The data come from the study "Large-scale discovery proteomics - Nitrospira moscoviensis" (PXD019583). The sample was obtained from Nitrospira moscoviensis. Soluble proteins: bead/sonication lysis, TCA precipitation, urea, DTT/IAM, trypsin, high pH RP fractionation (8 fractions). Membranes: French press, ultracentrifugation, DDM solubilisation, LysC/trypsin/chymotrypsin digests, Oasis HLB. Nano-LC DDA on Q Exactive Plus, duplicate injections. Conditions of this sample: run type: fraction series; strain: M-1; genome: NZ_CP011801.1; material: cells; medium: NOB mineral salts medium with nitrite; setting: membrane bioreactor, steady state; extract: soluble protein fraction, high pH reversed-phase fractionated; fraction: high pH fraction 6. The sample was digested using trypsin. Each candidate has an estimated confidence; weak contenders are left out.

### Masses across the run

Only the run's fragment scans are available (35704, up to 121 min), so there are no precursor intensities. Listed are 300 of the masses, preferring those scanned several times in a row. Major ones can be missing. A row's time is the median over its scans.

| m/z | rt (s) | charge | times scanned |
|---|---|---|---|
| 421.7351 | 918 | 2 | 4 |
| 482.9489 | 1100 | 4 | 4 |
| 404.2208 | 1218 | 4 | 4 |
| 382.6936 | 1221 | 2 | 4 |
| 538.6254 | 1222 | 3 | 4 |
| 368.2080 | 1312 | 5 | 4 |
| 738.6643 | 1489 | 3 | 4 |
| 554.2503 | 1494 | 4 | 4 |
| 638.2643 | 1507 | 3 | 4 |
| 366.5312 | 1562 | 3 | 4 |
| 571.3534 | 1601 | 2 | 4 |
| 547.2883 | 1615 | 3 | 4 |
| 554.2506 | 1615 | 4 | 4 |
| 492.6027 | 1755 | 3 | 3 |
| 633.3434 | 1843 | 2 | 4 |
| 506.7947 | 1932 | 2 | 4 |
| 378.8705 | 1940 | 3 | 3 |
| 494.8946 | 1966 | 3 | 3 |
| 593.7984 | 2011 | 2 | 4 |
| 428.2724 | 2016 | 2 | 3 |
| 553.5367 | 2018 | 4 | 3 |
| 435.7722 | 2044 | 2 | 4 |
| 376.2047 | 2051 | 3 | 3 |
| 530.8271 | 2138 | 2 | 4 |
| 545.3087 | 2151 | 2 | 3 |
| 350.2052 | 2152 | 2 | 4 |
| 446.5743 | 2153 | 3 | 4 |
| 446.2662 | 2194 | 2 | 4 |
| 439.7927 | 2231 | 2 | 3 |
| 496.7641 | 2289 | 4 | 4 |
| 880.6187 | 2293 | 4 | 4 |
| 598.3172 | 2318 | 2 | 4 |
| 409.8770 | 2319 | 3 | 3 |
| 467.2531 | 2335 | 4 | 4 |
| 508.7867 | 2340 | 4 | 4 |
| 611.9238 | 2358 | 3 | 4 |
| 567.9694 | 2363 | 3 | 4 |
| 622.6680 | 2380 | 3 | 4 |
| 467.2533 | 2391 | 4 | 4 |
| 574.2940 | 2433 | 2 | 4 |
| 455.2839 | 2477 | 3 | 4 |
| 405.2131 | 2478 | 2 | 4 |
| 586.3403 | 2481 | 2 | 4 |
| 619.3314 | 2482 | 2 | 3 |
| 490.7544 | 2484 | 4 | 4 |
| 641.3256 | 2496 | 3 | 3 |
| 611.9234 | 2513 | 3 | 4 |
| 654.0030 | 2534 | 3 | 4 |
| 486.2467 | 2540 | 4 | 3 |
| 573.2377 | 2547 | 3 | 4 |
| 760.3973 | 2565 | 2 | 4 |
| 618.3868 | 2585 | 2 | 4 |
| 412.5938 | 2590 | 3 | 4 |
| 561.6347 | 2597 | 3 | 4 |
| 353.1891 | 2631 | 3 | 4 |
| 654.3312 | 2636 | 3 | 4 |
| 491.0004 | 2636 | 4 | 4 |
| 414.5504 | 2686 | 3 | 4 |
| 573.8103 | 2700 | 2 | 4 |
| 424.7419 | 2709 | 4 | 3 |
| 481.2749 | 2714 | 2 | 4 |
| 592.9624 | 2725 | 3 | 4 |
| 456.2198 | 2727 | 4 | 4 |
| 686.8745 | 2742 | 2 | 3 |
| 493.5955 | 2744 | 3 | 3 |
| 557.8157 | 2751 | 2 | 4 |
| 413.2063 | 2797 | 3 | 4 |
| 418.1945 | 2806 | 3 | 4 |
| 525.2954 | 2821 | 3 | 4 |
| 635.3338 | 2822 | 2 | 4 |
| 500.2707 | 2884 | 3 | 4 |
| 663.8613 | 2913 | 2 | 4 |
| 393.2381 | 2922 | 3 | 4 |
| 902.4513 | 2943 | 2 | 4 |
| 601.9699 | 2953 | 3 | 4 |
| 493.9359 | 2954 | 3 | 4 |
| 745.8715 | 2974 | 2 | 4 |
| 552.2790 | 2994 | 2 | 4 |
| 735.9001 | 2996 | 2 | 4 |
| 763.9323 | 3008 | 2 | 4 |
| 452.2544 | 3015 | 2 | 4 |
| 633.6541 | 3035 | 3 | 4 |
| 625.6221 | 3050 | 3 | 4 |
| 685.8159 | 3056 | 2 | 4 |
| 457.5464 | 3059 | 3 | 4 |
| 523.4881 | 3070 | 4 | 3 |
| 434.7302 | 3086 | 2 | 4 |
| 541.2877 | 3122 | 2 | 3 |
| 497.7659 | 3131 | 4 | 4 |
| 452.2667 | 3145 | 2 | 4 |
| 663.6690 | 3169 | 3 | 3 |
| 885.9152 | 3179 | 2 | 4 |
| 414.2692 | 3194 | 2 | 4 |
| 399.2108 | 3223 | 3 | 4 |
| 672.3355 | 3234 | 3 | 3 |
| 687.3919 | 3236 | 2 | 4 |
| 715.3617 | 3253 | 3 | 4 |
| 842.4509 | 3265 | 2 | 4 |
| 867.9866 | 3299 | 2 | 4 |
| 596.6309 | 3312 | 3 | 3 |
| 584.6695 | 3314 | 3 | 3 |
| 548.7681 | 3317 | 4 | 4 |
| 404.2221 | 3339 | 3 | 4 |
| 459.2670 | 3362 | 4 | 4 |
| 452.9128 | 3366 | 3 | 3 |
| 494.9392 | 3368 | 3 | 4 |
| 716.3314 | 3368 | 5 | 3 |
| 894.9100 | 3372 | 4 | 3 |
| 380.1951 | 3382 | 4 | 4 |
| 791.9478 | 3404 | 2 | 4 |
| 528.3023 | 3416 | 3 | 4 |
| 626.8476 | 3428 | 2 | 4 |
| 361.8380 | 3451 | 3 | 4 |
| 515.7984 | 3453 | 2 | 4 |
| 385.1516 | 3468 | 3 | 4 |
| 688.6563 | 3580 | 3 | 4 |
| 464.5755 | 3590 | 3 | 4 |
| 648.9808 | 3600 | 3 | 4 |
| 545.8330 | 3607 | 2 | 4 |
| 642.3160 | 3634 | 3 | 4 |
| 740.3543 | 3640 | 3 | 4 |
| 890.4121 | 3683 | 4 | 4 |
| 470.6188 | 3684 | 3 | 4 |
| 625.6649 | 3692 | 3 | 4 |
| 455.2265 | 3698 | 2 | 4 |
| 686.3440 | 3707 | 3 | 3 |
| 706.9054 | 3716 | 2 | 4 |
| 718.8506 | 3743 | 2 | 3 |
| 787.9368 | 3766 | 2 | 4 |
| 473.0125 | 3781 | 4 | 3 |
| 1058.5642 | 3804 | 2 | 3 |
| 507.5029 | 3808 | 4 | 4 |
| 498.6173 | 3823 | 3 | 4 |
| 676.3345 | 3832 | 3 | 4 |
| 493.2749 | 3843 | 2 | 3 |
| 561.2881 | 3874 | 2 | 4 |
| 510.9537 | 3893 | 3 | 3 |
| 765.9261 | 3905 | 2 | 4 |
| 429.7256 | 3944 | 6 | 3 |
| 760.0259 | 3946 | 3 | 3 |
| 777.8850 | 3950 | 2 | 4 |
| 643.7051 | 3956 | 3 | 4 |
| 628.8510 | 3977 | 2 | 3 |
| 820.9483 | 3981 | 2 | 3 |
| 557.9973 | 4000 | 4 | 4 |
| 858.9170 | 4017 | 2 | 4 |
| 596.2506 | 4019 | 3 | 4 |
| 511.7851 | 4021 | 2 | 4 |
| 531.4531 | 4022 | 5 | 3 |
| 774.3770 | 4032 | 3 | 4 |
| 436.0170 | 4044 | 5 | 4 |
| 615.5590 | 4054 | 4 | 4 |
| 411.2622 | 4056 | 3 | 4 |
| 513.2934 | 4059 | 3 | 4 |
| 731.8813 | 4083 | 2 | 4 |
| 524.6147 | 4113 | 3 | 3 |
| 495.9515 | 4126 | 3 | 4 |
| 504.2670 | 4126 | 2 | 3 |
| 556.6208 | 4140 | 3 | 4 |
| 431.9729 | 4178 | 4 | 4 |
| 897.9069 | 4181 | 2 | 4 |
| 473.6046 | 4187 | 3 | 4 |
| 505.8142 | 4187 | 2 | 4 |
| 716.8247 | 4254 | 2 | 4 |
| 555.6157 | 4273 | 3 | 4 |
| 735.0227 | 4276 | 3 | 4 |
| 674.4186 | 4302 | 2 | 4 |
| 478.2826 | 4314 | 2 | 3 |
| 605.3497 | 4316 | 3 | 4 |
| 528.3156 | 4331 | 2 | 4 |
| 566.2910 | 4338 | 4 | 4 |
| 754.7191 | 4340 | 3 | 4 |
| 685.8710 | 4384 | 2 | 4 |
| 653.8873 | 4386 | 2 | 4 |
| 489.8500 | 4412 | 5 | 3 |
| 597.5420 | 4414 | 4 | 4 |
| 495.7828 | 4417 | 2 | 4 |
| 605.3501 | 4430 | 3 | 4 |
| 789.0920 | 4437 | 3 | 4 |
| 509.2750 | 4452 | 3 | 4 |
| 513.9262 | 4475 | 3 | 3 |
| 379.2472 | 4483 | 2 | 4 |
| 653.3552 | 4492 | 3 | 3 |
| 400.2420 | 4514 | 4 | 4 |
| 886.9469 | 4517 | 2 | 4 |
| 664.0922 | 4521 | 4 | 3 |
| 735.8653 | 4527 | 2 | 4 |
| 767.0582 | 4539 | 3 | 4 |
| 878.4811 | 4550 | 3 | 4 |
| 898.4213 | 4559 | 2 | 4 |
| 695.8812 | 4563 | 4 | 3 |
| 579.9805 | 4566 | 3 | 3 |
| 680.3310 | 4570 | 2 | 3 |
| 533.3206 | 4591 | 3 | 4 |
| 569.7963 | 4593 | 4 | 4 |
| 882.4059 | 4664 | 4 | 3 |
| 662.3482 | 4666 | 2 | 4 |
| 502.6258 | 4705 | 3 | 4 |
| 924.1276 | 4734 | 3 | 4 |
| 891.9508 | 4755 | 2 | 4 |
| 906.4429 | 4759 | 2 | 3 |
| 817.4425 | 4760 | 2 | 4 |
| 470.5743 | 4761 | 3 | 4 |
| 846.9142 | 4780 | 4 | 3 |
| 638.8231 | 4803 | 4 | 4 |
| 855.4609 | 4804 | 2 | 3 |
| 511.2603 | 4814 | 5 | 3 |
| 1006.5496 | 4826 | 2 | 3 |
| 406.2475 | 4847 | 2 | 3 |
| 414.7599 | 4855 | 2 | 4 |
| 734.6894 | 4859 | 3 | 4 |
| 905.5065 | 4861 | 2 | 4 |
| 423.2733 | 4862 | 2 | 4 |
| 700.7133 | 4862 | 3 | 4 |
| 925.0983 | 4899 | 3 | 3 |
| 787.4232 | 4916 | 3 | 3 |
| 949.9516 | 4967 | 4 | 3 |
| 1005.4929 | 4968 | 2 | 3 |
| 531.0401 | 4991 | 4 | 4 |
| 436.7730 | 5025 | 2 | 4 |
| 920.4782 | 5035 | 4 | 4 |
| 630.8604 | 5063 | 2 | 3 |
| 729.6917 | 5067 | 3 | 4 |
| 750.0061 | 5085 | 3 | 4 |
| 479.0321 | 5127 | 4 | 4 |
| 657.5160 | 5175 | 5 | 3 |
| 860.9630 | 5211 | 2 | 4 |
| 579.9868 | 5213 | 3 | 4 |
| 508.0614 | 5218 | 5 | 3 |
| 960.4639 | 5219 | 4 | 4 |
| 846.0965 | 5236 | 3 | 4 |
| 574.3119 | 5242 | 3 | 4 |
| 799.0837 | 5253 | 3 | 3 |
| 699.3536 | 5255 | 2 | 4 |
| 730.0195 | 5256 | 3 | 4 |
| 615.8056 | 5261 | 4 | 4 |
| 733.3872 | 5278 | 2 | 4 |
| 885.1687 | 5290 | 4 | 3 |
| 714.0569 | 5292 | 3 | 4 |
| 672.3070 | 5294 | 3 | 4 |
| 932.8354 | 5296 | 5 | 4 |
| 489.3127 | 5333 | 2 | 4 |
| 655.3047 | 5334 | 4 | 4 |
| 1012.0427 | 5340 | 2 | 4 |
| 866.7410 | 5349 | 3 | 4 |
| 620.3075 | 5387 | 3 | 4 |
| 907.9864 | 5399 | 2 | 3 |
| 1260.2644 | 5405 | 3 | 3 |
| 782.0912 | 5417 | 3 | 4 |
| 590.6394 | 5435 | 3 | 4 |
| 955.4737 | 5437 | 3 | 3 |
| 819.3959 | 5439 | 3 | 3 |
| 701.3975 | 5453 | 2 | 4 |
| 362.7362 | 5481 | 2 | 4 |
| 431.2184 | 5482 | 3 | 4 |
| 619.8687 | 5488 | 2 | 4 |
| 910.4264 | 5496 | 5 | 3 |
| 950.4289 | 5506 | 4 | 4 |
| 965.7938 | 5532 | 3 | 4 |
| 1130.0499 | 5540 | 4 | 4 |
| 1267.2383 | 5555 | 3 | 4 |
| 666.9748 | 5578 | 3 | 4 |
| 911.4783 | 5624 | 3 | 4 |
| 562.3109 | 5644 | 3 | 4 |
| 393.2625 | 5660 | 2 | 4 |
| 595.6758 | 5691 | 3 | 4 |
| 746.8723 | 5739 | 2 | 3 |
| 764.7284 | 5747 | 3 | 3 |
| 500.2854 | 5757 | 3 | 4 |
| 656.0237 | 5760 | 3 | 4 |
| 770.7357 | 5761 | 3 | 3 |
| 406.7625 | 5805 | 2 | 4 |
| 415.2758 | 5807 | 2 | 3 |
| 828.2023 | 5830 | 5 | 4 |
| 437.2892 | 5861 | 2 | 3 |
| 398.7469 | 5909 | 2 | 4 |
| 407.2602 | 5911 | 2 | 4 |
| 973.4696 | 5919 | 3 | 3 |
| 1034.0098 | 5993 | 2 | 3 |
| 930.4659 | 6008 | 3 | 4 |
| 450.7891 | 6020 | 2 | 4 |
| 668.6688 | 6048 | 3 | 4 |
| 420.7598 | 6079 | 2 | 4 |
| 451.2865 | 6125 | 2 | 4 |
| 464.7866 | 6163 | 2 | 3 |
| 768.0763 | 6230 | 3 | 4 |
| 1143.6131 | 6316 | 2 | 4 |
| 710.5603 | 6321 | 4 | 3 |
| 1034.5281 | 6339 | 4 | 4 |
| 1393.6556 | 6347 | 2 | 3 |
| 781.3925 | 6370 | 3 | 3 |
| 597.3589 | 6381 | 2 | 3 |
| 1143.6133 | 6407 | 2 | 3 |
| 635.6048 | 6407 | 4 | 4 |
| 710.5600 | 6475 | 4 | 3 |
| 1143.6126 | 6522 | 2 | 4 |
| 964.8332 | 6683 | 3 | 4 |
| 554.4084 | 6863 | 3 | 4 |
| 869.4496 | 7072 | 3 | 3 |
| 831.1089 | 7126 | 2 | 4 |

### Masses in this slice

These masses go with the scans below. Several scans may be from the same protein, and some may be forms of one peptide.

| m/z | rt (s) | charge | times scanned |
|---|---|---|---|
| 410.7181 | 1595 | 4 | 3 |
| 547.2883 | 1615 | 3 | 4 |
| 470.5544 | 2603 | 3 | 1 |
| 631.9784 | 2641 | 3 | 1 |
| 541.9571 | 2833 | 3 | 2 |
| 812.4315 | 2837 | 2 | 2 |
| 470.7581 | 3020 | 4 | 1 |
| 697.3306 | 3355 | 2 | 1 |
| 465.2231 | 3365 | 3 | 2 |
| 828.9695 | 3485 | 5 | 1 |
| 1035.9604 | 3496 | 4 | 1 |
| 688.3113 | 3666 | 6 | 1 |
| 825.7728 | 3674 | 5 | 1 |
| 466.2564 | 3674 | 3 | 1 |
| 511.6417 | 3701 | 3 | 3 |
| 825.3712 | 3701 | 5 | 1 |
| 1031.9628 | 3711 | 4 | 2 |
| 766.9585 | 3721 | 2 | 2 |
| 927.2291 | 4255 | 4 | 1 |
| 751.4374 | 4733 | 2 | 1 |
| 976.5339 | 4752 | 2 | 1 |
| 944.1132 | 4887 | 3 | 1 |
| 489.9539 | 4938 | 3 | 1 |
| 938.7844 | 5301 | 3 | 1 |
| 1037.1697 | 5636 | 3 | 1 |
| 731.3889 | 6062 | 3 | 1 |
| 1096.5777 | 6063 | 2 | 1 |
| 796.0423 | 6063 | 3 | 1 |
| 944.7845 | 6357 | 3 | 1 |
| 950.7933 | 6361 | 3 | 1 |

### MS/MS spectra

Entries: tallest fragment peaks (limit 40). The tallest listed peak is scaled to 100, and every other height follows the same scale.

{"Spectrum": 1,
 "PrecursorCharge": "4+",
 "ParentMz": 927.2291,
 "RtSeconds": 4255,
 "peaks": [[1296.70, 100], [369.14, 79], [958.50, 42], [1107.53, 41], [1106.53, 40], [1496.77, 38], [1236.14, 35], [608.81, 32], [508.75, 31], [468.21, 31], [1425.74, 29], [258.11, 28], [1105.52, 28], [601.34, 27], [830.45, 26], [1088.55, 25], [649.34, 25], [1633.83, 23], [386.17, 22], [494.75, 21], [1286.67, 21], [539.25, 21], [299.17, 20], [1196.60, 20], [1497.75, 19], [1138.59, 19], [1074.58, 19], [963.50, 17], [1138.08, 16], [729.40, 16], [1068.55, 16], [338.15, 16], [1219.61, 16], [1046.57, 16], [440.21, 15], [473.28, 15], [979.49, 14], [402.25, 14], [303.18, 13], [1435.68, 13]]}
Call: QEQVAVQNHVTPVVETIAQHAEPIQQTQQAVQR picked at isotope +1
Probability: 90%
Labelled peaks: y2 303.18, y3 402.25, y4 473.28, y5 601.34, y6 729.40, y7 830.45, y8 958.50, y11 1296.70, y12 1425.74, y13 1496.77, y14 1633.83, y17(3+) 649.34, y19(2+) 1088.55, y20(2+) 1138.08, y22(2+) 1236.14, y23(2+) 1286.67, b2 258.11, b3 386.17, y9-H2O 1068.55, b3-NH3 369.14, b4-NH3 468.21, b5-NH3 539.25, b9-H2O(2+) 508.75, b11-H2O(2+) 608.81, b18-H2O(2+) 963.50, b22-NH3(2+) 1196.60, internal-QVA 299.17, internal-HAE 338.15

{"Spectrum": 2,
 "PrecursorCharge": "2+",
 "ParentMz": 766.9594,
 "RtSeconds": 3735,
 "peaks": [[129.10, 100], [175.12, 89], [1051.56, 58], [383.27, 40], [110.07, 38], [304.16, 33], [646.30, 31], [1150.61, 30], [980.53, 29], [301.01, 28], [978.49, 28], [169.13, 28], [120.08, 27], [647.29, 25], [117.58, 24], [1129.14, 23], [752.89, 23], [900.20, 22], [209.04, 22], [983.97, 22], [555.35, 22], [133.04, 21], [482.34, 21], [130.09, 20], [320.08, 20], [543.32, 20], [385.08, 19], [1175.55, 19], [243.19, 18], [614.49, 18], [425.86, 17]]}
Call: IIRVPLPPLTEER
Probability: 90%
Labelled peaks: y1 175.12, y2 304.16, y9 1051.56, b3 383.27, b4 482.34

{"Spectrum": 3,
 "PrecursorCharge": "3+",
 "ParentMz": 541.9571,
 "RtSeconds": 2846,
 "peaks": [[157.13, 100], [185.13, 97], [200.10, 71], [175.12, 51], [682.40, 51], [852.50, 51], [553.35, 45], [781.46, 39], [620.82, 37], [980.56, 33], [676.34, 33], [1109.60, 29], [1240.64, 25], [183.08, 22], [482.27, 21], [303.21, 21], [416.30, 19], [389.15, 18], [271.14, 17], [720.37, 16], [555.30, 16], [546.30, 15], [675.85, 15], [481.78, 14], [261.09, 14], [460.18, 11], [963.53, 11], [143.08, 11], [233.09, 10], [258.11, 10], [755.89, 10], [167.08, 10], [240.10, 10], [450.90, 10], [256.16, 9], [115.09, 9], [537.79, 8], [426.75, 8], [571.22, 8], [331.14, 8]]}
Call: LAAQMEQAVEHLKR
Probability: 99%
Labelled peaks: y1 175.12, y2 303.21, y3 416.30, y4 553.35, y5 682.40, y6 781.46, y7 852.50, y7(2+) 426.75, y8 980.56, y9 1109.60, y9(2+) 555.30, y10 1240.64, y10(2+) 620.82, y12(2+) 720.37, y13(2+) 755.89, b2 185.13, b3 256.16, y8-NH3 963.53, y8-H2O(2+) 481.78, y8-NH3(2+) 482.27, y9-H2O(2+) 546.30, y11-H2O(2+) 675.85, y11-NH3(2+) 676.34, a2 157.13, internal-AA-CO 115.09, internal-AA 143.08, internal-AQ 200.10, internal-ME-CO 233.09, internal-EQ-H2O 240.10, internal-EQ 258.11, internal-ME 261.09, internal-AAQ 271.14, internal-AQM 331.14, internal-QME 389.15, internal-AQME 460.18

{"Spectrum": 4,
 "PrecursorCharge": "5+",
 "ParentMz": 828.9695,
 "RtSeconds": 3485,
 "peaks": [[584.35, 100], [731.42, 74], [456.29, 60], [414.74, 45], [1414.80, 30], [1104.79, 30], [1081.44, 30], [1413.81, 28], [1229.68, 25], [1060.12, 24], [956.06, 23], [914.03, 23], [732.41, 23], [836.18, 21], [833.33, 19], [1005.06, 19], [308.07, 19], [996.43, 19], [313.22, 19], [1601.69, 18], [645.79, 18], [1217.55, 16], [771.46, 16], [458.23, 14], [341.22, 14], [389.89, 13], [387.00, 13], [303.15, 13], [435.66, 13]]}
Call: M[+15.9949]C[+57.0215]VSC[+57.0215]EHFRPHAHPDAEQPHHC[+57.0215]QFLDAPFGAPALR picked at isotope +2
Probability: 45%
Alternatives: M[+15.9949]C[+57.0215]VSC[+57.0215]EHFRPHAHPDAEQPHHC[+57.0215]Q[+0.9840]FLDAPFGAPALR picked at isotope +1 - 5%; M[+15.9949]C[+57.0215]VSC[+57.0215]EHFRPHAHPDAEQ[+0.9840]PHHC[+57.0215]QFLDAPFGAPALR picked at isotope +1 - 5%
Labelled peaks, taking the likeliest candidate: y4 456.29, y6 584.35, y7 731.42, y8(2+) 414.74, b2 308.07

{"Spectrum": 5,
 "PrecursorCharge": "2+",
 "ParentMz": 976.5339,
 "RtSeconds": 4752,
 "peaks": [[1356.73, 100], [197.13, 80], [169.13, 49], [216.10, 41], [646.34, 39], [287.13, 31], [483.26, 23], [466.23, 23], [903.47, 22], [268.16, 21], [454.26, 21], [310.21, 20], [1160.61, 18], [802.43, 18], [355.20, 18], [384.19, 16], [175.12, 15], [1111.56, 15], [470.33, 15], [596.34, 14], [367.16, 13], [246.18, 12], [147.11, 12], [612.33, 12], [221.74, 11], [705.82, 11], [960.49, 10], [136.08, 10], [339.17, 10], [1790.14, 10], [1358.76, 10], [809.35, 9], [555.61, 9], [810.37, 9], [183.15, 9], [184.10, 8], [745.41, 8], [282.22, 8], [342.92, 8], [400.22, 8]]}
Call: TNAPVIPVSAVTGVGLDDVK
Probability: 99%
Labelled peaks: y1 147.11, y2 246.18, y6 646.34, y7 745.41, y8 802.43, y9 903.47, y12 1160.61, y14 1356.73, b2 216.10, b3 287.13, b4 384.19, b5 483.26, b6 596.34, b4-NH3 367.16, b5-NH3 466.23, internal-PV-CO 169.13, internal-PV 197.13, internal-APV 268.16, internal-PVI 310.21, internal-PVSA 355.20, internal-PVSAV 454.26

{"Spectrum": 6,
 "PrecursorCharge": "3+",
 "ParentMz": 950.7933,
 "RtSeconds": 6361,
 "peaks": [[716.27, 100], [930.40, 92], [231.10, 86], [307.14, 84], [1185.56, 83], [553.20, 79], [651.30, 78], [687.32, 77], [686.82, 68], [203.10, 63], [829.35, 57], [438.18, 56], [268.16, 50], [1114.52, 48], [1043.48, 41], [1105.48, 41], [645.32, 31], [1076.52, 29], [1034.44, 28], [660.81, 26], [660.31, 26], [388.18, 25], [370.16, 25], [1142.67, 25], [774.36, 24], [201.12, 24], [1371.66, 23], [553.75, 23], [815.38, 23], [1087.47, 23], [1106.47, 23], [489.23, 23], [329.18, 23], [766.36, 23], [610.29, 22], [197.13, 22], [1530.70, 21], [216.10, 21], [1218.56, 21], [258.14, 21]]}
Call: TTGQTGVEM[+15.9949]EALTAASVAALTIYDMC[+57.0215]K picked at isotope +2
Probability: 90%
Labelled peaks: y2 307.14, y3 438.18, y4 553.20, y5 716.27, y6 829.35, y7 930.40, y8 1043.48, y9 1114.52, y10 1185.56, y12 1371.66, b2 203.10, b4 388.18, b5 489.23, b7 645.32, b8 774.36, internal-TGV 258.14

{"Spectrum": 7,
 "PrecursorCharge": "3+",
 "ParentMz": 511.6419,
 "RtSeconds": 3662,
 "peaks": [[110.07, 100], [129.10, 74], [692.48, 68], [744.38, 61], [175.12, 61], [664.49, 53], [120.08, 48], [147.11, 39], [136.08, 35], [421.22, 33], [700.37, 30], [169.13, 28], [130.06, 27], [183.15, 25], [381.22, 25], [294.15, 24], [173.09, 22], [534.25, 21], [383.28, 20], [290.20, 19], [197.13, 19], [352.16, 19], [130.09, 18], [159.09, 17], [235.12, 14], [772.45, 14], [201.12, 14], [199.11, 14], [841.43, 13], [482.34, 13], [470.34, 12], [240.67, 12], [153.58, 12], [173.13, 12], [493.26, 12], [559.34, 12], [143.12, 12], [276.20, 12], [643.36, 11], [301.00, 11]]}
Same neutral mass as scan 2, at another charge. Recurring here: that scan's b3, b4 and y1.
Call: IIRVPLPPLTEER
Probability: 99%
Labelled peaks: y1 175.12, y4 534.25, y6 744.38, y7 841.43, y7(2+) 421.22, b3 383.28, b4 482.34, b5(2+) 290.20, b6 692.48

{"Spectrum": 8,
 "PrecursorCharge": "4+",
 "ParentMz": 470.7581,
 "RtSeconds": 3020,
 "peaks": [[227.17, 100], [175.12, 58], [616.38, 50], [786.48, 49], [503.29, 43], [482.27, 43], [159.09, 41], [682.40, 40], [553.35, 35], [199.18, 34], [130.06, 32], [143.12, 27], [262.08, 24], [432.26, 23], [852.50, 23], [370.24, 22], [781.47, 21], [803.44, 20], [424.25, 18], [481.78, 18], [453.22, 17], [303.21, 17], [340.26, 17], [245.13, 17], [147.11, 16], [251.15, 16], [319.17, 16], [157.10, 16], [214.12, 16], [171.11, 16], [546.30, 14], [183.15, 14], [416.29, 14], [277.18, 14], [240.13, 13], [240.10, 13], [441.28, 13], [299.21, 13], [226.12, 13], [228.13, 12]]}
Against scan 3, the neutral mass is about 256.15 Da heavier. The peaks in common include that scan's y1, y2, y3, y4, y5, y6 and y7. Shifted by that mass: that scan's b2 to 441.28 (b4 here).
Call: QKLAAQMEQAVEHLKR
Probability: 99%
Labelled peaks: y1 175.12, y2 303.21, y3 416.29, y4 553.35, y4(2+) 277.18, y5 682.40, y5(3+) 228.13, y6 781.47, y7 852.50, b3 370.24, b4 441.28, y8-H2O(2+) 481.78, y8-NH3(2+) 482.27, y9-H2O(2+) 546.30, y14-H2O(2+) 803.44, b2-NH3 240.13, b4-NH3 424.25

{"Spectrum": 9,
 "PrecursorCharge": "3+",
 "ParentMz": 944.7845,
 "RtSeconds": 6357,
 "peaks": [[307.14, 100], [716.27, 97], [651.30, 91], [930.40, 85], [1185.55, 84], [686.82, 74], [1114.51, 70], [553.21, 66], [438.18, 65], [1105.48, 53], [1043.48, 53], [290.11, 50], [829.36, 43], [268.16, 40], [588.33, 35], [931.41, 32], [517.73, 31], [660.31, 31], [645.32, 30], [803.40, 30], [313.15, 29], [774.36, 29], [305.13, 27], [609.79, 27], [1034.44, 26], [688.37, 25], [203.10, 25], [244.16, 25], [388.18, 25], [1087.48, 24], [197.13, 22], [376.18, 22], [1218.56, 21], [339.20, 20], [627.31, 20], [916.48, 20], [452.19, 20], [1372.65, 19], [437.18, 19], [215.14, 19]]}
Call: TTGQTGVEMEALTAASVAALTIYDMC[+57.0215]K
Probability: 99%
Labelled peaks: y2 307.14, y3 438.18, y4 553.21, y5 716.27, y6 829.36, y7 930.40, y8 1043.48, y9 1114.51, y10 1185.55, b2 203.10, b4 388.18, b7 645.32, b8 774.36, b10 1034.44, b11 1105.48, b12 1218.56, y2-NH3 290.11, b7-H2O 627.31, b11-H2O 1087.48, b14-H2O 1372.65, internal-LT-H2O 197.13, internal-LT 215.14

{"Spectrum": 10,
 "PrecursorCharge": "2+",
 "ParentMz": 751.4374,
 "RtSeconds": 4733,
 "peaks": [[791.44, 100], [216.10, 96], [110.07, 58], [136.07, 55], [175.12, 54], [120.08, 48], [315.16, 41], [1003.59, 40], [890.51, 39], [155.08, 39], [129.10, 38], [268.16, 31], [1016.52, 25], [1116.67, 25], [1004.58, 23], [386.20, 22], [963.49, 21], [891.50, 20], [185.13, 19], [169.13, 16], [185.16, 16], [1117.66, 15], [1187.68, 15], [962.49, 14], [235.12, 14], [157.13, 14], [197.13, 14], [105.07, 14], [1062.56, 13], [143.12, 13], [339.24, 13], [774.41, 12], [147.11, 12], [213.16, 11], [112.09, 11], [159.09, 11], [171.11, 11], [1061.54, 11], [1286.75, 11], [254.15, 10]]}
Call: SQVALLVPVGYSLR
Probability: 99%
Labelled peaks: y1 175.12, y7 791.44, y8 890.51, y9 1003.59, y10 1116.67, b2 216.10, b3 315.16, b4 386.20, y7-NH3 774.41, internal-VA-CO 143.12, internal-AL-CO 157.13, internal-VP-CO 169.13, internal-VA 171.11, internal-AL 185.13, internal-LV-CO 185.16, internal-VP 197.13, internal-LV 213.16, internal-PVG 254.15, R-NH3 immonium 112.09, Y immonium 136.07

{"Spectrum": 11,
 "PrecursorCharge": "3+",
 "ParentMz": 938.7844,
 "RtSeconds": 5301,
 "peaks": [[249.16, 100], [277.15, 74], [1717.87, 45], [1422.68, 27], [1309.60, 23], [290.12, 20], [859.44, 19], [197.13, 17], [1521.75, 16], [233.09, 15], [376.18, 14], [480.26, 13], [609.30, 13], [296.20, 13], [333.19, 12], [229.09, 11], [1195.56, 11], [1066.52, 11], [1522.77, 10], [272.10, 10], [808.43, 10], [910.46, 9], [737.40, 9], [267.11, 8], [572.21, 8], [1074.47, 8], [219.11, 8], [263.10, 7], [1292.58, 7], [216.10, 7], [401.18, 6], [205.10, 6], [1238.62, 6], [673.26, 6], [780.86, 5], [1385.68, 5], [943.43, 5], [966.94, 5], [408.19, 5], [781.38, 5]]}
Call: IYMTGMANNTPVVLNEEEAKEFWK
Probability: 99%
Labelled peaks: y2 333.19, y3 480.26, y4 609.30, y5 737.40, y6 808.43, y8 1066.52, y9 1195.56, y10 1309.60, y11 1422.68, y12 1521.75, y14 1717.87, y14(2+) 859.44, b2 277.15, b3 408.19, y10-NH3 1292.58, a2 249.16, internal-PV 197.13, internal-MT-CO 205.10, internal-NT 216.10, internal-NN 229.09, internal-MT 233.09, internal-MTG-H2O 272.10, internal-MTG 290.12, internal-PVV 296.20, internal-ANNT 401.18

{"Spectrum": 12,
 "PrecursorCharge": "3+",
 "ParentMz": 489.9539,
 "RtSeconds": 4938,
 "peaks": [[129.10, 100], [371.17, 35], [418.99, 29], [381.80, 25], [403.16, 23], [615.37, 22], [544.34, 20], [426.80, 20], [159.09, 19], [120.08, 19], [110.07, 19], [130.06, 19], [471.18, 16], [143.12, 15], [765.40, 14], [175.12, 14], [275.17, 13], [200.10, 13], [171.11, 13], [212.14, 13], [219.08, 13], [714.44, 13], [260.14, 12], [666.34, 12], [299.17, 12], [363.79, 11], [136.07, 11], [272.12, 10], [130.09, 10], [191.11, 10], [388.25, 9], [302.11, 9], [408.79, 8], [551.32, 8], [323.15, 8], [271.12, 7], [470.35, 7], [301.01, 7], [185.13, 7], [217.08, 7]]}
Call: GDVLAVAQVAGVLGAK
Probability: 90%
Labelled peaks: y3 275.17, y4 388.25, y6 544.34, y7 615.37, y8 714.44, b3 272.12, y1-H2O 129.10, y1-NH3 130.09

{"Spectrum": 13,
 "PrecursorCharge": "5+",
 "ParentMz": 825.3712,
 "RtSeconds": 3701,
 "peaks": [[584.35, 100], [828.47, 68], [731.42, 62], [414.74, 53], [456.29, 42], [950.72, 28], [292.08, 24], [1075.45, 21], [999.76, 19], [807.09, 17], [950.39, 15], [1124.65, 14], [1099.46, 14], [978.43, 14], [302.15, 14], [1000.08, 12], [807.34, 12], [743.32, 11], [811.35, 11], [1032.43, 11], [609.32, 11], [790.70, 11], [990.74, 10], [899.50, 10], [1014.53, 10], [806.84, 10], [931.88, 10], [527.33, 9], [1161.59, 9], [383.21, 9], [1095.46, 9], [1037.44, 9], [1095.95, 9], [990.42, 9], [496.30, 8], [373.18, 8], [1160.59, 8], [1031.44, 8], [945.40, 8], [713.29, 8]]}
Call: MC[+57.0215]VSC[+57.0215]EHFRPHAHPDAEQPHHC[+57.0215]QFLDAPFGAPALR
Probability: 90%
Labelled peaks: y4 456.29, y5 527.33, y6 584.35, y7 731.42, y8 828.47, y8(2+) 414.74, y9 899.50, y10 1014.53, b2 292.08, b17(2+) 1031.44, b18(2+) 1095.46, b23(3+) 950.39, b26(3+) 1075.45, internal-PFG 302.15, internal-APFG 373.18, b23(3+) isotope 950.72

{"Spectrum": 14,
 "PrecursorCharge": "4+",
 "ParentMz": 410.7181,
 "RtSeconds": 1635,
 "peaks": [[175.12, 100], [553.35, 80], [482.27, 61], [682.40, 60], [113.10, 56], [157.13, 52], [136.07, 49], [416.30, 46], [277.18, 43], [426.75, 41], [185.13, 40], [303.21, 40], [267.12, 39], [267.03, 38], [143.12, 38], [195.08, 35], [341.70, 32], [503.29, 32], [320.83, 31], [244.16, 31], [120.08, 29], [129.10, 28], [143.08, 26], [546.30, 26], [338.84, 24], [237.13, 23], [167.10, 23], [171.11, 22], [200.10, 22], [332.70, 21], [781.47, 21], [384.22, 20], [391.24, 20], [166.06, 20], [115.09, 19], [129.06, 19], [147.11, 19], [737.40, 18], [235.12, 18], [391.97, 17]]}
Compared with scan 3, the neutral mass is about 15.99 Da heavier. The peaks in common include that scan's b2, y1, y2, y3, y4, y5, y6 and y7(2+).
Call: LAAQM[+15.9949]EQAVEHLKR
Probability: 99%
Labelled peaks: y1 175.12, y2 303.21, y3 416.30, y4 553.35, y4(2+) 277.18, y5 682.40, y5(2+) 341.70, y6 781.47, y6(2+) 391.24, y7(2+) 426.75, b2 185.13, b4 384.22, y5-H2O(2+) 332.70, y8-NH3(2+) 482.27, y9-H2O(2+) 546.30, a2 157.13, internal-AA-CO 115.09, internal-AA 143.08, internal-AV-CO 143.12, internal-AV 171.11, internal-AQ 200.10

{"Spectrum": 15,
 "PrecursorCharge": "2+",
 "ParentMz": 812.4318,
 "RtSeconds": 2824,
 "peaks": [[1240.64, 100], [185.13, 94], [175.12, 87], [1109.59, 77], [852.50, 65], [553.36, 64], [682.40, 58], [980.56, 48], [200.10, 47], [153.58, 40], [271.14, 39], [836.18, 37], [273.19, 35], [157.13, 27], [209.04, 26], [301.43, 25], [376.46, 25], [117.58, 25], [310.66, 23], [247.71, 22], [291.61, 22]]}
Same neutral mass as scan 3, at another charge and at about the same time. Shared peaks include that scan's b2, y1, y4, y5, y7, y8, y9 and y10.
Call: LAAQMEQAVEHLKR
Probability: 99%
Labelled peaks: y1 175.12, y4 553.36, y5 682.40, y7 852.50, y8 980.56, y9 1109.59, y10 1240.64, b2 185.13, a2 157.13, internal-AQ 200.10, internal-AAQ 271.14

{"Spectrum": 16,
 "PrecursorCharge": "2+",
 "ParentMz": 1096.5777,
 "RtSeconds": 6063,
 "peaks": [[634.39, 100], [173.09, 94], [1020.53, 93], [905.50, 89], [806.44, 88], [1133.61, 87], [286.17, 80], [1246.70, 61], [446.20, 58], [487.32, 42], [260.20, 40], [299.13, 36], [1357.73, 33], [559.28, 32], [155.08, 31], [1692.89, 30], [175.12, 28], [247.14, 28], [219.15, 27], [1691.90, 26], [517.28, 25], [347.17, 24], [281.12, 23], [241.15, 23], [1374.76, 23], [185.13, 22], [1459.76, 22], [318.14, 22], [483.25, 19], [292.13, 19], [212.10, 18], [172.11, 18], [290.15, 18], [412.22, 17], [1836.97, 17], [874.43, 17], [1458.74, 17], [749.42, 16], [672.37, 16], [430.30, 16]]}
Call: TALASGPGYQIIDVGDFGGILK
Probability: 99%
Labelled peaks: y2 260.20, y4 430.30, y5 487.32, y6 634.39, y7 749.42, y8 806.44, y9 905.50, y10 1020.53, y11 1133.61, y12 1246.70, y13 1374.76, y16 1691.90, b2 173.09, b3 286.17, y13-NH3 1357.73, b2-H2O 155.08, b6-H2O 483.25, internal-AL 185.13, internal-GPG 212.10, internal-YQ 292.13, internal-SGPG 299.13, internal-PGY 318.14, internal-PGYQ 446.20, internal-PGYQI 559.28, internal-PGYQII 672.37, y16 isotope 1692.89

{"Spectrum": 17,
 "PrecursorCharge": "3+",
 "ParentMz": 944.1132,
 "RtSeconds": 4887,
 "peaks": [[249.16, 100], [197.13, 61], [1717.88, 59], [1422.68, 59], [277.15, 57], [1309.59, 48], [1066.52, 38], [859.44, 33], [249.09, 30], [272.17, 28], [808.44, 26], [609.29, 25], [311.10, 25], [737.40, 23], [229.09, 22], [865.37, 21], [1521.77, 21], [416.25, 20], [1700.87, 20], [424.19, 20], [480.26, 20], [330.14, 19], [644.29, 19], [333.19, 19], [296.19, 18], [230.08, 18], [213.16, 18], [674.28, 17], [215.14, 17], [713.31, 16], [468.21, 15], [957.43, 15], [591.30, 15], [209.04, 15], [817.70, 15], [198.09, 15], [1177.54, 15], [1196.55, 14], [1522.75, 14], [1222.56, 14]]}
Against scan 11, this peptide measures about 15.99 Da heavier. Recurring here: scan 11's y3, y4, y5, y6, y8, y11, y14 and y14(2+). Moved by the same mass: that scan's b3 to 424.19.
Call: IYM[+15.9949]TGMANNTPVVLNEEEAKEFWK
Probability: 80%
Alternatives: IYMTGM[+15.9949]ANNTPVVLNEEEAKEFWK - 15%
Labelled peaks, taking the likeliest candidate: y2 333.19, y3 480.26, y4 609.29, y5 737.40, y6 808.44, y8 1066.52, y11 1422.68, y14 1717.88, y14(2+) 859.44, b2 277.15, b3 424.19, b6 713.31, b12 1309.59, b14 1521.77, y4-H2O 591.30, y9-H2O 1177.54, y14-NH3 1700.87, a2 249.16, internal-PV 197.13, internal-VL 213.16, internal-NN 229.09, internal-M[+15.9949]T 249.09, internal-PVV 296.19, internal-YM[+15.9949] 311.10, internal-NNT 330.14

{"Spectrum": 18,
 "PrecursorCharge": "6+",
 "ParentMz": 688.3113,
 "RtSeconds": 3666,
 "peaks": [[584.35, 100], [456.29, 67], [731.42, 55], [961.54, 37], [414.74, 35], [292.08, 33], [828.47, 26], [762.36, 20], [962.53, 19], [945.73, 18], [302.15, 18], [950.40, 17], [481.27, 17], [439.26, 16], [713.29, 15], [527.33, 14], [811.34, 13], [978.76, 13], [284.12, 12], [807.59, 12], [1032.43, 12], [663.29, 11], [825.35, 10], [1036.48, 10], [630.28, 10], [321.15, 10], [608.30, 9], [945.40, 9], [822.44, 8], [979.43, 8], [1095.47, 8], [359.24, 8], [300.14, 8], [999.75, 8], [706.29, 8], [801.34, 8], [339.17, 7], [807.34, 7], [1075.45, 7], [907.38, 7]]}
Call: MC[+57.0215]VSC[+57.0215]EHFRPHAHPDAEQPHHC[+57.0215]QFLDAPFGAPALR picked at isotope +2
Probability: 85%
Labelled peaks: y3 359.24, y4 456.29, y5 527.33, y6 584.35, y7 731.42, y8 828.47, y8(2+) 414.74, b2 292.08, b13(2+) 825.35, b23(3+) 950.40, b26(3+) 1075.45, y4-NH3 439.26, internal-PDA 284.12, internal-PFG 302.15

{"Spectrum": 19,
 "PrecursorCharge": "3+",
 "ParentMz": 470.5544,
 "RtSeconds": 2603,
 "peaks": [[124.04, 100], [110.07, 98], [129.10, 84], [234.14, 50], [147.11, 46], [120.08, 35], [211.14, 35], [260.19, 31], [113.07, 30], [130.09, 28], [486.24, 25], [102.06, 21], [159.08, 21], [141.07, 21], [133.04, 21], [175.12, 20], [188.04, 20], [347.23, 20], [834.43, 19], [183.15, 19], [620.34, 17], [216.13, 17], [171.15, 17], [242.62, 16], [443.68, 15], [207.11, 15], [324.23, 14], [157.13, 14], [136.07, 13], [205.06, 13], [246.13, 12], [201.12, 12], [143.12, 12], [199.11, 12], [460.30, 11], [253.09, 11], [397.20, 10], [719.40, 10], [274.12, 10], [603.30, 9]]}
Call: GM[+15.9949]SFHDVC[+57.0215]LLSK
Probability: 99%
Labelled peaks: y1 147.11, y2 234.14, y3 347.23, y4 460.30, y5 620.34, y6 719.40, y7 834.43, y8(2+) 486.24, y10(2+) 603.30, b2 205.06, y1-H2O 129.10, y1-NH3 130.09, y2-H2O 216.13, b2-CH4SO 141.07, H immonium 110.07, F immonium 120.08, C(cam) immonium 133.04

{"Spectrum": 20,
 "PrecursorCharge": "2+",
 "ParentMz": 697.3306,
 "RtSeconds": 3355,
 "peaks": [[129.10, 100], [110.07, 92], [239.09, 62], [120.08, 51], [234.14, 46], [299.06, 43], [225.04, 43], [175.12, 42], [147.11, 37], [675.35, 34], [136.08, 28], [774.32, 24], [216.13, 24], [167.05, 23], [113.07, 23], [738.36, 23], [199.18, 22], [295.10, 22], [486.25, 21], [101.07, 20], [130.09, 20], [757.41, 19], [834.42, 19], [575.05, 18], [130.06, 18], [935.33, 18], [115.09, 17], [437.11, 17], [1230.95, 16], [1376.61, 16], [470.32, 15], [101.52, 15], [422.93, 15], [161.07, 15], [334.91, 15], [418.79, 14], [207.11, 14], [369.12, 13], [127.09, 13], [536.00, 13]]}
Relative to scan 19, the neutral mass is about 15.99 Da lighter. Shared peaks include that scan's y1, y2 and y8(2+).
Call: GMSFHDVC[+57.0215]LLSK
Probability: 90%
Labelled peaks: y1 147.11, y2 234.14, y8(2+) 486.25, b7 774.32, y1-H2O 129.10, y1-NH3 130.09, y2-H2O 216.13, a2 161.07, H immonium 110.07, F immonium 120.08

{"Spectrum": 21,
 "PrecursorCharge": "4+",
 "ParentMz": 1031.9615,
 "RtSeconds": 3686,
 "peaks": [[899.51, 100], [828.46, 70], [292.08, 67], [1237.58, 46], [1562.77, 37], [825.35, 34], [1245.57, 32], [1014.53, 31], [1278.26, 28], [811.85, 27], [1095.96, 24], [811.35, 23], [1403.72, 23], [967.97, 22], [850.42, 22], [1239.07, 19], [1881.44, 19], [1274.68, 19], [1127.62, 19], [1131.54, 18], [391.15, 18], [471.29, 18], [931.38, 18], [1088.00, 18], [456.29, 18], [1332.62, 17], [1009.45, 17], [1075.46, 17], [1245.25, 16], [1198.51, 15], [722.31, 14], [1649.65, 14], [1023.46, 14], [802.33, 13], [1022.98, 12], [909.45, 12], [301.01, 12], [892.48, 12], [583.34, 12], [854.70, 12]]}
Call: MC[+57.0215]VSC[+57.0215]EHFRPHAHPDAEQPHHC[+57.0215]QFLDAPFGAPALR picked at isotope +2
Probability: 90%
Labelled peaks: y4 456.29, y8 828.46, y9 899.51, y10 1014.53, y11 1127.62, y12 1274.68, y14 1562.77, y15(2+) 850.42, y20(2+) 1131.54, y22(2+) 1237.58, b2 292.08, b3 391.15, b13(2+) 825.35, b15(2+) 931.38, b26(3+) 1075.46, y18-NH3(2+) 1022.98, y24-H2O(2+) 1332.62

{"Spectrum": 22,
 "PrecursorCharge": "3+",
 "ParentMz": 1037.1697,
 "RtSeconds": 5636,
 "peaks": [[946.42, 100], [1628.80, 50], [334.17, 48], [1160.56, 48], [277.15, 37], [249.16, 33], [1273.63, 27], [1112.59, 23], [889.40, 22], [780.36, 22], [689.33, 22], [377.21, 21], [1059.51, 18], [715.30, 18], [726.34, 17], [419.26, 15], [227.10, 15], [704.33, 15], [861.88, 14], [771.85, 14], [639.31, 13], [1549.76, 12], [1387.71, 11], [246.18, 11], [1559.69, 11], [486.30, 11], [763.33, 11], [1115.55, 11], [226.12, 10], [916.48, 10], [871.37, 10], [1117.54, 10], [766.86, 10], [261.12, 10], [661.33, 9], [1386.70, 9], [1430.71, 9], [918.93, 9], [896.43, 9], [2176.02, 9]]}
Call: YNSRPAPGTGDTDNLYLITLGYSFDTTR picked at isotope +1
Probability: 90%
Labelled peaks: y3 377.21, y5 639.31, y6 726.34, y7 889.40, y8 946.42, y9 1059.51, y10 1160.56, y11 1273.63, y12 1386.70, y13 1549.76, b4(2+) 261.12, b6 689.33, b15 1559.69, b15(2+) 780.36, b16(2+) 861.88, y13-NH3(2+) 766.86, b14-NH3(2+) 715.30, b15-NH3(2+) 771.85, a6 661.33, internal-APG 226.12, internal-LY-CO 249.16, internal-LY 277.15, internal-LGY 334.17, y12 isotope 1387.71

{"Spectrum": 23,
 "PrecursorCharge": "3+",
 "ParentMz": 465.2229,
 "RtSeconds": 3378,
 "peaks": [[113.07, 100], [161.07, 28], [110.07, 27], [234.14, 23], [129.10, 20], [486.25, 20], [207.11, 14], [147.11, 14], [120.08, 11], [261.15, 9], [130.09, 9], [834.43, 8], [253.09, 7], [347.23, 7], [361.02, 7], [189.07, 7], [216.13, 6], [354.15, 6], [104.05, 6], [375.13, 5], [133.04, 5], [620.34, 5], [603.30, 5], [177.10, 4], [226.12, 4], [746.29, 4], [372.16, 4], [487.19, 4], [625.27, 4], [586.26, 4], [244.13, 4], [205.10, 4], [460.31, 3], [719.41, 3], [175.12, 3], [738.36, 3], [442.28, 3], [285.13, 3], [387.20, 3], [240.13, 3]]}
The same neutral mass as scan 20, in a different charge state and at about the same time. Recurring here: that scan's y1, y2 and y8(2+).
Call: GMSFHDVC[+57.0215]LLSK
Probability: 99%
Labelled peaks: y1 147.11, y2 234.14, y3 347.23, y4 460.31, y5 620.34, y6 719.41, y7 834.43, y8(2+) 486.25, y10(2+) 603.30, b2 189.07, y1-H2O 129.10, y1-NH3 130.09, y2-H2O 216.13, a2 161.07, internal-HD 253.09, internal-FH 285.13, internal-SFH-H2O 354.15, internal-SFH 372.16, internal-DVC[+57.0215] 375.13, internal-C[+57.0215]LL 387.20, internal-SFHD 487.19, M immonium 104.05, H immonium 110.07, F immonium 120.08, C(cam) immonium 133.04

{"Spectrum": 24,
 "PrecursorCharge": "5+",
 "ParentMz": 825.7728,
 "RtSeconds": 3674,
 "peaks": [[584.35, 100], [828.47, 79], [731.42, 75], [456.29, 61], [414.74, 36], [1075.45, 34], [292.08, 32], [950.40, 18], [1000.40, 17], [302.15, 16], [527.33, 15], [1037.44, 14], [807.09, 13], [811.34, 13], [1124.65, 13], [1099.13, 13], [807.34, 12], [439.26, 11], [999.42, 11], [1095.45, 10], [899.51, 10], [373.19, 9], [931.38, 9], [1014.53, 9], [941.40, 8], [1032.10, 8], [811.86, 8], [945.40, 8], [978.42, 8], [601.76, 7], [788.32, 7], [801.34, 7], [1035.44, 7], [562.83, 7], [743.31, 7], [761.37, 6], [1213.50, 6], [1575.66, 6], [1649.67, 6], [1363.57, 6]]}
Call: MC[+57.0215]VSC[+57.0215]EHFRPHAHPDAEQPHHC[+57.0215]QFLDAPFGAPALR picked at isotope +2
Probability: 90%
Labelled peaks: y4 456.29, y5 527.33, y6 584.35, y7 731.42, y8 828.47, y8(2+) 414.74, y9 899.51, y10 1014.53, b2 292.08, b13 1649.67, b15(2+) 931.38, b18(2+) 1095.45, b24(3+) 999.42, b26(3+) 1075.45, b27(3+) 1099.13, y4-NH3 439.26, internal-PFG 302.15, internal-APFG 373.19

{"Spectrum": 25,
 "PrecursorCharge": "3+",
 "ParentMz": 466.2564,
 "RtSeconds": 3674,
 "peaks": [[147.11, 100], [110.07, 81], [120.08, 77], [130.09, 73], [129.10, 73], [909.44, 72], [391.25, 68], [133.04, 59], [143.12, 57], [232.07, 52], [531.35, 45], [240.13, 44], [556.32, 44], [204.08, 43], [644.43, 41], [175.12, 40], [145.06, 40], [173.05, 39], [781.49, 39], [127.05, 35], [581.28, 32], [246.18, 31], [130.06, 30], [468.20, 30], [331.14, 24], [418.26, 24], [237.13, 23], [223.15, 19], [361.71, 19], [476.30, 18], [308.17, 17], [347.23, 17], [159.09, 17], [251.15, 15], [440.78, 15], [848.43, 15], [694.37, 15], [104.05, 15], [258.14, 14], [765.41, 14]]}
Call: DGLC[+57.0215]AVHILATVK
Probability: 99%
Labelled peaks: y1 147.11, y2 246.18, y3 347.23, y4 418.26, y5 531.35, y6 644.43, y7 781.49, y7(2+) 391.25, y8(2+) 440.78, y9(2+) 476.30, y10(2+) 556.32, b2 173.05, y1-H2O 129.10, y1-NH3 130.09, a2 145.06, a3 258.14, internal-C[+57.0215]A-CO 204.08, internal-HI-CO 223.15, internal-C[+57.0215]A 232.07, internal-VH 237.13, internal-HI 251.15, internal-AVH 308.17, internal-GLC[+57.0215] 331.14, internal-C[+57.0215]AVH 468.20, H immonium 110.07, C(cam) immonium 133.04

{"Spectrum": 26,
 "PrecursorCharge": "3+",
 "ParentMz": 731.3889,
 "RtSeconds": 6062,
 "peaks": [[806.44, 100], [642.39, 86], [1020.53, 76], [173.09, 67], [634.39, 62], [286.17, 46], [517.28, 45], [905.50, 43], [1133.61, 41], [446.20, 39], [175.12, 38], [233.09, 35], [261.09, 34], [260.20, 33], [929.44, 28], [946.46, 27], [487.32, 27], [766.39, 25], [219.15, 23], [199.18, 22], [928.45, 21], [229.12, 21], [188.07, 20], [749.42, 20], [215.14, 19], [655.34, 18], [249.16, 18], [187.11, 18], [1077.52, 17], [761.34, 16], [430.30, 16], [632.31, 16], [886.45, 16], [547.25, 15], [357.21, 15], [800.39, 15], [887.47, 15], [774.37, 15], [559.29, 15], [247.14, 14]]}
The same neutral mass as scan 16, at another charge and at about the same time. Recurring here: that scan's y4, y5, y6, y7, y8, y9, y10 and y11.
Call: TALASGPGYQIIDVGDFGGILK
Probability: 99%
Labelled peaks: y2 260.20, y4 430.30, y5 487.32, y6 634.39, y7 749.42, y8 806.44, y9 905.50, y10 1020.53, y11 1133.61, b2 173.09, b3 286.17, b4 357.21, b8 655.34, b10 946.46, b9-H2O 800.39, b10-H2O 928.45, internal-ID 229.12, internal-PGYQ 446.20, internal-PGYQI 559.29

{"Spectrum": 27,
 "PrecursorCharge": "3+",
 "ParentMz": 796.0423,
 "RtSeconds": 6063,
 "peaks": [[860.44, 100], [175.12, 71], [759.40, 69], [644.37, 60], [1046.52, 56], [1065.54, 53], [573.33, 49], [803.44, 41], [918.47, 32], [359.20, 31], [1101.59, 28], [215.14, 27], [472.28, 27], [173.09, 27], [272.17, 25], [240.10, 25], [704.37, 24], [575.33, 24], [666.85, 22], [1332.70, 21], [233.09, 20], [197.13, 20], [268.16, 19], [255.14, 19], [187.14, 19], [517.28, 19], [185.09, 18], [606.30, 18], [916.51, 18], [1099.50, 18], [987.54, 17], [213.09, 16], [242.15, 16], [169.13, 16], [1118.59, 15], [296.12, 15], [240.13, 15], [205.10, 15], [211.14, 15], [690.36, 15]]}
Call: not identified
A peptide near this m/z would explain some peaks: MTDYDKLTMEIWTDATISPR/3 at m/z 796.37, with y1 175.12, b2 233.09, y2 272.17, y3 359.20, y4 472.28, y5 573.33, y6 644.37, y7 759.40, y8 860.44, y9 1046.52

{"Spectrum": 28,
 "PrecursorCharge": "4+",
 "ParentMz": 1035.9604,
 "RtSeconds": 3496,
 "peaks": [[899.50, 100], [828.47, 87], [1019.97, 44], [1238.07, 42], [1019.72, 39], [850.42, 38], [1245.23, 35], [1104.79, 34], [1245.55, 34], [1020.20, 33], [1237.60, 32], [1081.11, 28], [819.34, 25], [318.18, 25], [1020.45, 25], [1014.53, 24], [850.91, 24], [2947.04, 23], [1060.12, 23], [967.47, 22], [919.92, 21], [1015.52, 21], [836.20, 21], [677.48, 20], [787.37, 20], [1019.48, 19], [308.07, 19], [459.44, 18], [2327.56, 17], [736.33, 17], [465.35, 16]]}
Call: M[+15.9949]C[+57.0215]VSC[+57.0215]EHFRPHAHPDAEQPHHC[+57.0215]QFLDAPFGAPALR picked at isotope +2
Probability: 30%
Alternatives: M[+15.9949]C[+57.0215]VSC[+57.0215]EHFRPHAHPDAEQ[+0.9840]PHHC[+57.0215]QFLDAPFGAPALR picked at isotope +1 - 25%
Labelled peaks, taking the likeliest candidate: y8 828.47, y9 899.50, y10 1014.53, y15(2+) 850.42, y17(2+) 967.47, y22(2+) 1237.60, b2 308.07

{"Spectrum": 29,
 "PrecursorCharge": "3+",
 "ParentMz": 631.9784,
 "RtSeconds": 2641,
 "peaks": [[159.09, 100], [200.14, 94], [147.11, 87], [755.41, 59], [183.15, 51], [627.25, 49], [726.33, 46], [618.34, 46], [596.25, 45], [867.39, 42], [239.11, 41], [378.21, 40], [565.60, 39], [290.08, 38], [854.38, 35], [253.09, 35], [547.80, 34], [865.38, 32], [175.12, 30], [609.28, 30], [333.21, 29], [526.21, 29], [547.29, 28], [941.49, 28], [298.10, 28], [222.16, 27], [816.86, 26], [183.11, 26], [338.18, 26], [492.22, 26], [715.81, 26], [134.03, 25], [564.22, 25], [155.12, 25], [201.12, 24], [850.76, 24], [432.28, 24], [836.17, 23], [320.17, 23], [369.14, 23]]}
Call: VTHC[+57.0215]EVQVWHDAVSVK
Probability: 99%
Labelled peaks: y1 147.11, y3 333.21, y4 432.28, y6 618.34, y7 755.41, y7(2+) 378.21, y8 941.49, b2 201.12, b3 338.18, b5 627.25, b6 726.33, b7 854.38, b2-H2O 183.11, b3-H2O 320.17, internal-TH 239.11, internal-HD 253.09, internal-C[+57.0215]E 290.08, internal-HC[+57.0215] 298.10, internal-HC[+57.0215]EV 526.21, W immonium 159.09

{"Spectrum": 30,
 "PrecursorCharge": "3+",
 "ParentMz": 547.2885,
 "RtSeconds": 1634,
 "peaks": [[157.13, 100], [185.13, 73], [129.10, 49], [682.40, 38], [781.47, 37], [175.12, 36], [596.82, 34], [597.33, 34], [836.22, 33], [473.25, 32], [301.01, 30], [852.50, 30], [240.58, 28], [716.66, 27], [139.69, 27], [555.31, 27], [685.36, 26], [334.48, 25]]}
Same neutral mass as scan 14, at another charge and at about the same time. Shared peaks include that scan's b2, y1, y5 and y6.
Call: LAAQM[+15.9949]EQAVEHLKR
Probability: 90%
Labelled peaks: y1 175.12, y5 682.40, y6 781.47, y7 852.50, y9(2+) 555.31, b2 185.13, a2 157.13

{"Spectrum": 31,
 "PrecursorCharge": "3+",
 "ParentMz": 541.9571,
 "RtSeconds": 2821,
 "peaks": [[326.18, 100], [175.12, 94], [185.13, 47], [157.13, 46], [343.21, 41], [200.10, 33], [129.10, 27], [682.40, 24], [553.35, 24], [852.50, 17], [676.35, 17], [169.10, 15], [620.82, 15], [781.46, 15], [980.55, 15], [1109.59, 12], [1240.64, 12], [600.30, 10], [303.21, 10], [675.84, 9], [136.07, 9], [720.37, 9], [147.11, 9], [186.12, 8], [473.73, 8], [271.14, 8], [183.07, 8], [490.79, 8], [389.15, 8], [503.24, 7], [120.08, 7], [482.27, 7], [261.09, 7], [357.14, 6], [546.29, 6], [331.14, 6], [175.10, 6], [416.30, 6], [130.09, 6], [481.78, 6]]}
Same precursor as scan 3 and at about the same time. Shared peaks include scan 3's y5, y6, y7, y8, y9, y10, y10(2+) and y12(2+).
Call: LAAQMEQAVEHLKR
Probability: 99%
Labelled peaks: y1 175.12, y2 303.21, y3 416.30, y4 553.35, y5 682.40, y6 781.46, y7 852.50, y8 980.55, y8(2+) 490.79, y9 1109.59, y10 1240.64, y10(2+) 620.82, y12(2+) 720.37, b2 185.13, y8-H2O(2+) 481.78, y8-NH3(2+) 482.27, y11-H2O(2+) 675.84, y11-NH3(2+) 676.35, a2 157.13, internal-AQ 200.10, internal-ME 261.09, internal-AAQ 271.14, internal-AQM 331.14, internal-QME 389.15

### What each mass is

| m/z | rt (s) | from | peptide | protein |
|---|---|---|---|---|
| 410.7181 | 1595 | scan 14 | LAAQM[+15.9949]EQAVEHLKR | frr |
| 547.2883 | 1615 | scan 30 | LAAQM[+15.9949]EQAVEHLKR | frr |
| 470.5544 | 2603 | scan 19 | GM[+15.9949]SFHDVC[+57.0215]LLSK | moaC |
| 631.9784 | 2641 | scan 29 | VTHC[+57.0215]EVQVWHDAVSVK | Uncharacterized protein (A0A0K2G727) |
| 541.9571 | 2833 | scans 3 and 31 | LAAQMEQAVEHLKR | frr |
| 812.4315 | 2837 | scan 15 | LAAQMEQAVEHLKR | frr |
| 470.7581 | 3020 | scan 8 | QKLAAQMEQAVEHLKR | frr |
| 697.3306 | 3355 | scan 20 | GMSFHDVC[+57.0215]LLSK | moaC |
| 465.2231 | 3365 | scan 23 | GMSFHDVC[+57.0215]LLSK | moaC |
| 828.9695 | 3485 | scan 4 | M[+15.9949]C[+57.0215]VSC[+57.0215]EHFRPHAHPDAEQPHHC[+57.0215]QFLDAPFGAPALR picked at isotope +2 (only a guess) | Transcriptional regulator, MarR family (A0A0K2GGW6), if the peptide is right |
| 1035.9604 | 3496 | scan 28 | M[+15.9949]C[+57.0215]VSC[+57.0215]EHFRPHAHPDAEQPHHC[+57.0215]QFLDAPFGAPALR picked at isotope +2 (only a guess) | Transcriptional regulator, MarR family (A0A0K2GGW6), if the peptide is right |
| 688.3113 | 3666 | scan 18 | MC[+57.0215]VSC[+57.0215]EHFRPHAHPDAEQPHHC[+57.0215]QFLDAPFGAPALR picked at isotope +2 | Transcriptional regulator, MarR family (A0A0K2GGW6) |
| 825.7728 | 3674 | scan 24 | MC[+57.0215]VSC[+57.0215]EHFRPHAHPDAEQPHHC[+57.0215]QFLDAPFGAPALR picked at isotope +2 | Transcriptional regulator, MarR family (A0A0K2GGW6) |
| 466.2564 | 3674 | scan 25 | DGLC[+57.0215]AVHILATVK | moaC |
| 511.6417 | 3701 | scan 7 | IIRVPLPPLTEER | frr |
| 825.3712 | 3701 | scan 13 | MC[+57.0215]VSC[+57.0215]EHFRPHAHPDAEQPHHC[+57.0215]QFLDAPFGAPALR | Transcriptional regulator, MarR family (A0A0K2GGW6) |
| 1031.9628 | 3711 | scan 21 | MC[+57.0215]VSC[+57.0215]EHFRPHAHPDAEQPHHC[+57.0215]QFLDAPFGAPALR picked at isotope +2 | Transcriptional regulator, MarR family (A0A0K2GGW6) |
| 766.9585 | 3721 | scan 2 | IIRVPLPPLTEER | frr |
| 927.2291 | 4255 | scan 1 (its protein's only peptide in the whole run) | QEQVAVQNHVTPVVETIAQHAEPIQQTQQAVQR picked at isotope +1 | Putative TonB protein (A0A0K2G8Z7) (rests on one peptide) |
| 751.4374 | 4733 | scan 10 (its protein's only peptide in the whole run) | SQVALLVPVGYSLR | Putative TonB protein (A0A0K2G8Z7) (rests on one peptide) |
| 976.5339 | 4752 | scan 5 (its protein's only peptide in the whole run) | TNAPVIPVSAVTGVGLDDVK | trmE (rests on one peptide) |
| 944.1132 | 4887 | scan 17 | IYM[+15.9949]TGMANNTPVVLNEEEAKEFWK (site uncertain) | Uncharacterized protein (A0A0K2G727) |
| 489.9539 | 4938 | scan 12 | GDVLAVAQVAGVLGAK | moaC |
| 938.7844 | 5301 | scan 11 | IYMTGMANNTPVVLNEEEAKEFWK | Uncharacterized protein (A0A0K2G727) |
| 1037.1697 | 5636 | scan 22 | YNSRPAPGTGDTDNLYLITLGYSFDTTR picked at isotope +1 | DUF481 domain-containing protein (A0A0K2G6T4) |
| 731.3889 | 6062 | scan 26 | TALASGPGYQIIDVGDFGGILK | DUF481 domain-containing protein (A0A0K2G6T4) |
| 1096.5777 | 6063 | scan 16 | TALASGPGYQIIDVGDFGGILK | DUF481 domain-containing protein (A0A0K2G6T4) |
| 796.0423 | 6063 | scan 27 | unassigned | - |
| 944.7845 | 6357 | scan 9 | TTGQTGVEMEALTAASVAALTIYDMC[+57.0215]K | moaC |
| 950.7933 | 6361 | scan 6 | TTGQTGVEM[+15.9949]EALTAASVAALTIYDMC[+57.0215]K picked at isotope +2 | moaC |

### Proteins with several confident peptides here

- Scans 1 and 10: 2 peptides of Putative TonB protein (NITMOv2_0910, A0A0K2G8Z7). These scans cover residues 112-144 and 331-344 of its 344 residues.
- Scans 2, 3, 7, 8, 14, 15, 30 and 31: 3 peptides of Ribosome-recycling factor (frr, A0A0K2GB51). These scans cover residues 9-24 and 99-111 of its 187 residues.
- Scans 6, 9, 12, 19, 20, 23 and 25: 4 peptides of Cyclic pyranopterin monophosphate synthase (moaC, A0A0K2GAF4). These scans cover residues 52-67, 97-136 and 141-152 of its 170 residues.
- Scans 11, 17 and 29: 2 peptides of Uncharacterized protein (NITMOv2_0320, A0A0K2G727). These scans cover residues 16-55 of its 65 residues.
- Scans 16, 22 and 26: 2 peptides of DUF481 domain-containing protein (NITMOv2_0200, A0A0K2G6T4). These scans cover residues 219-240 and 327-354 of its 356 residues.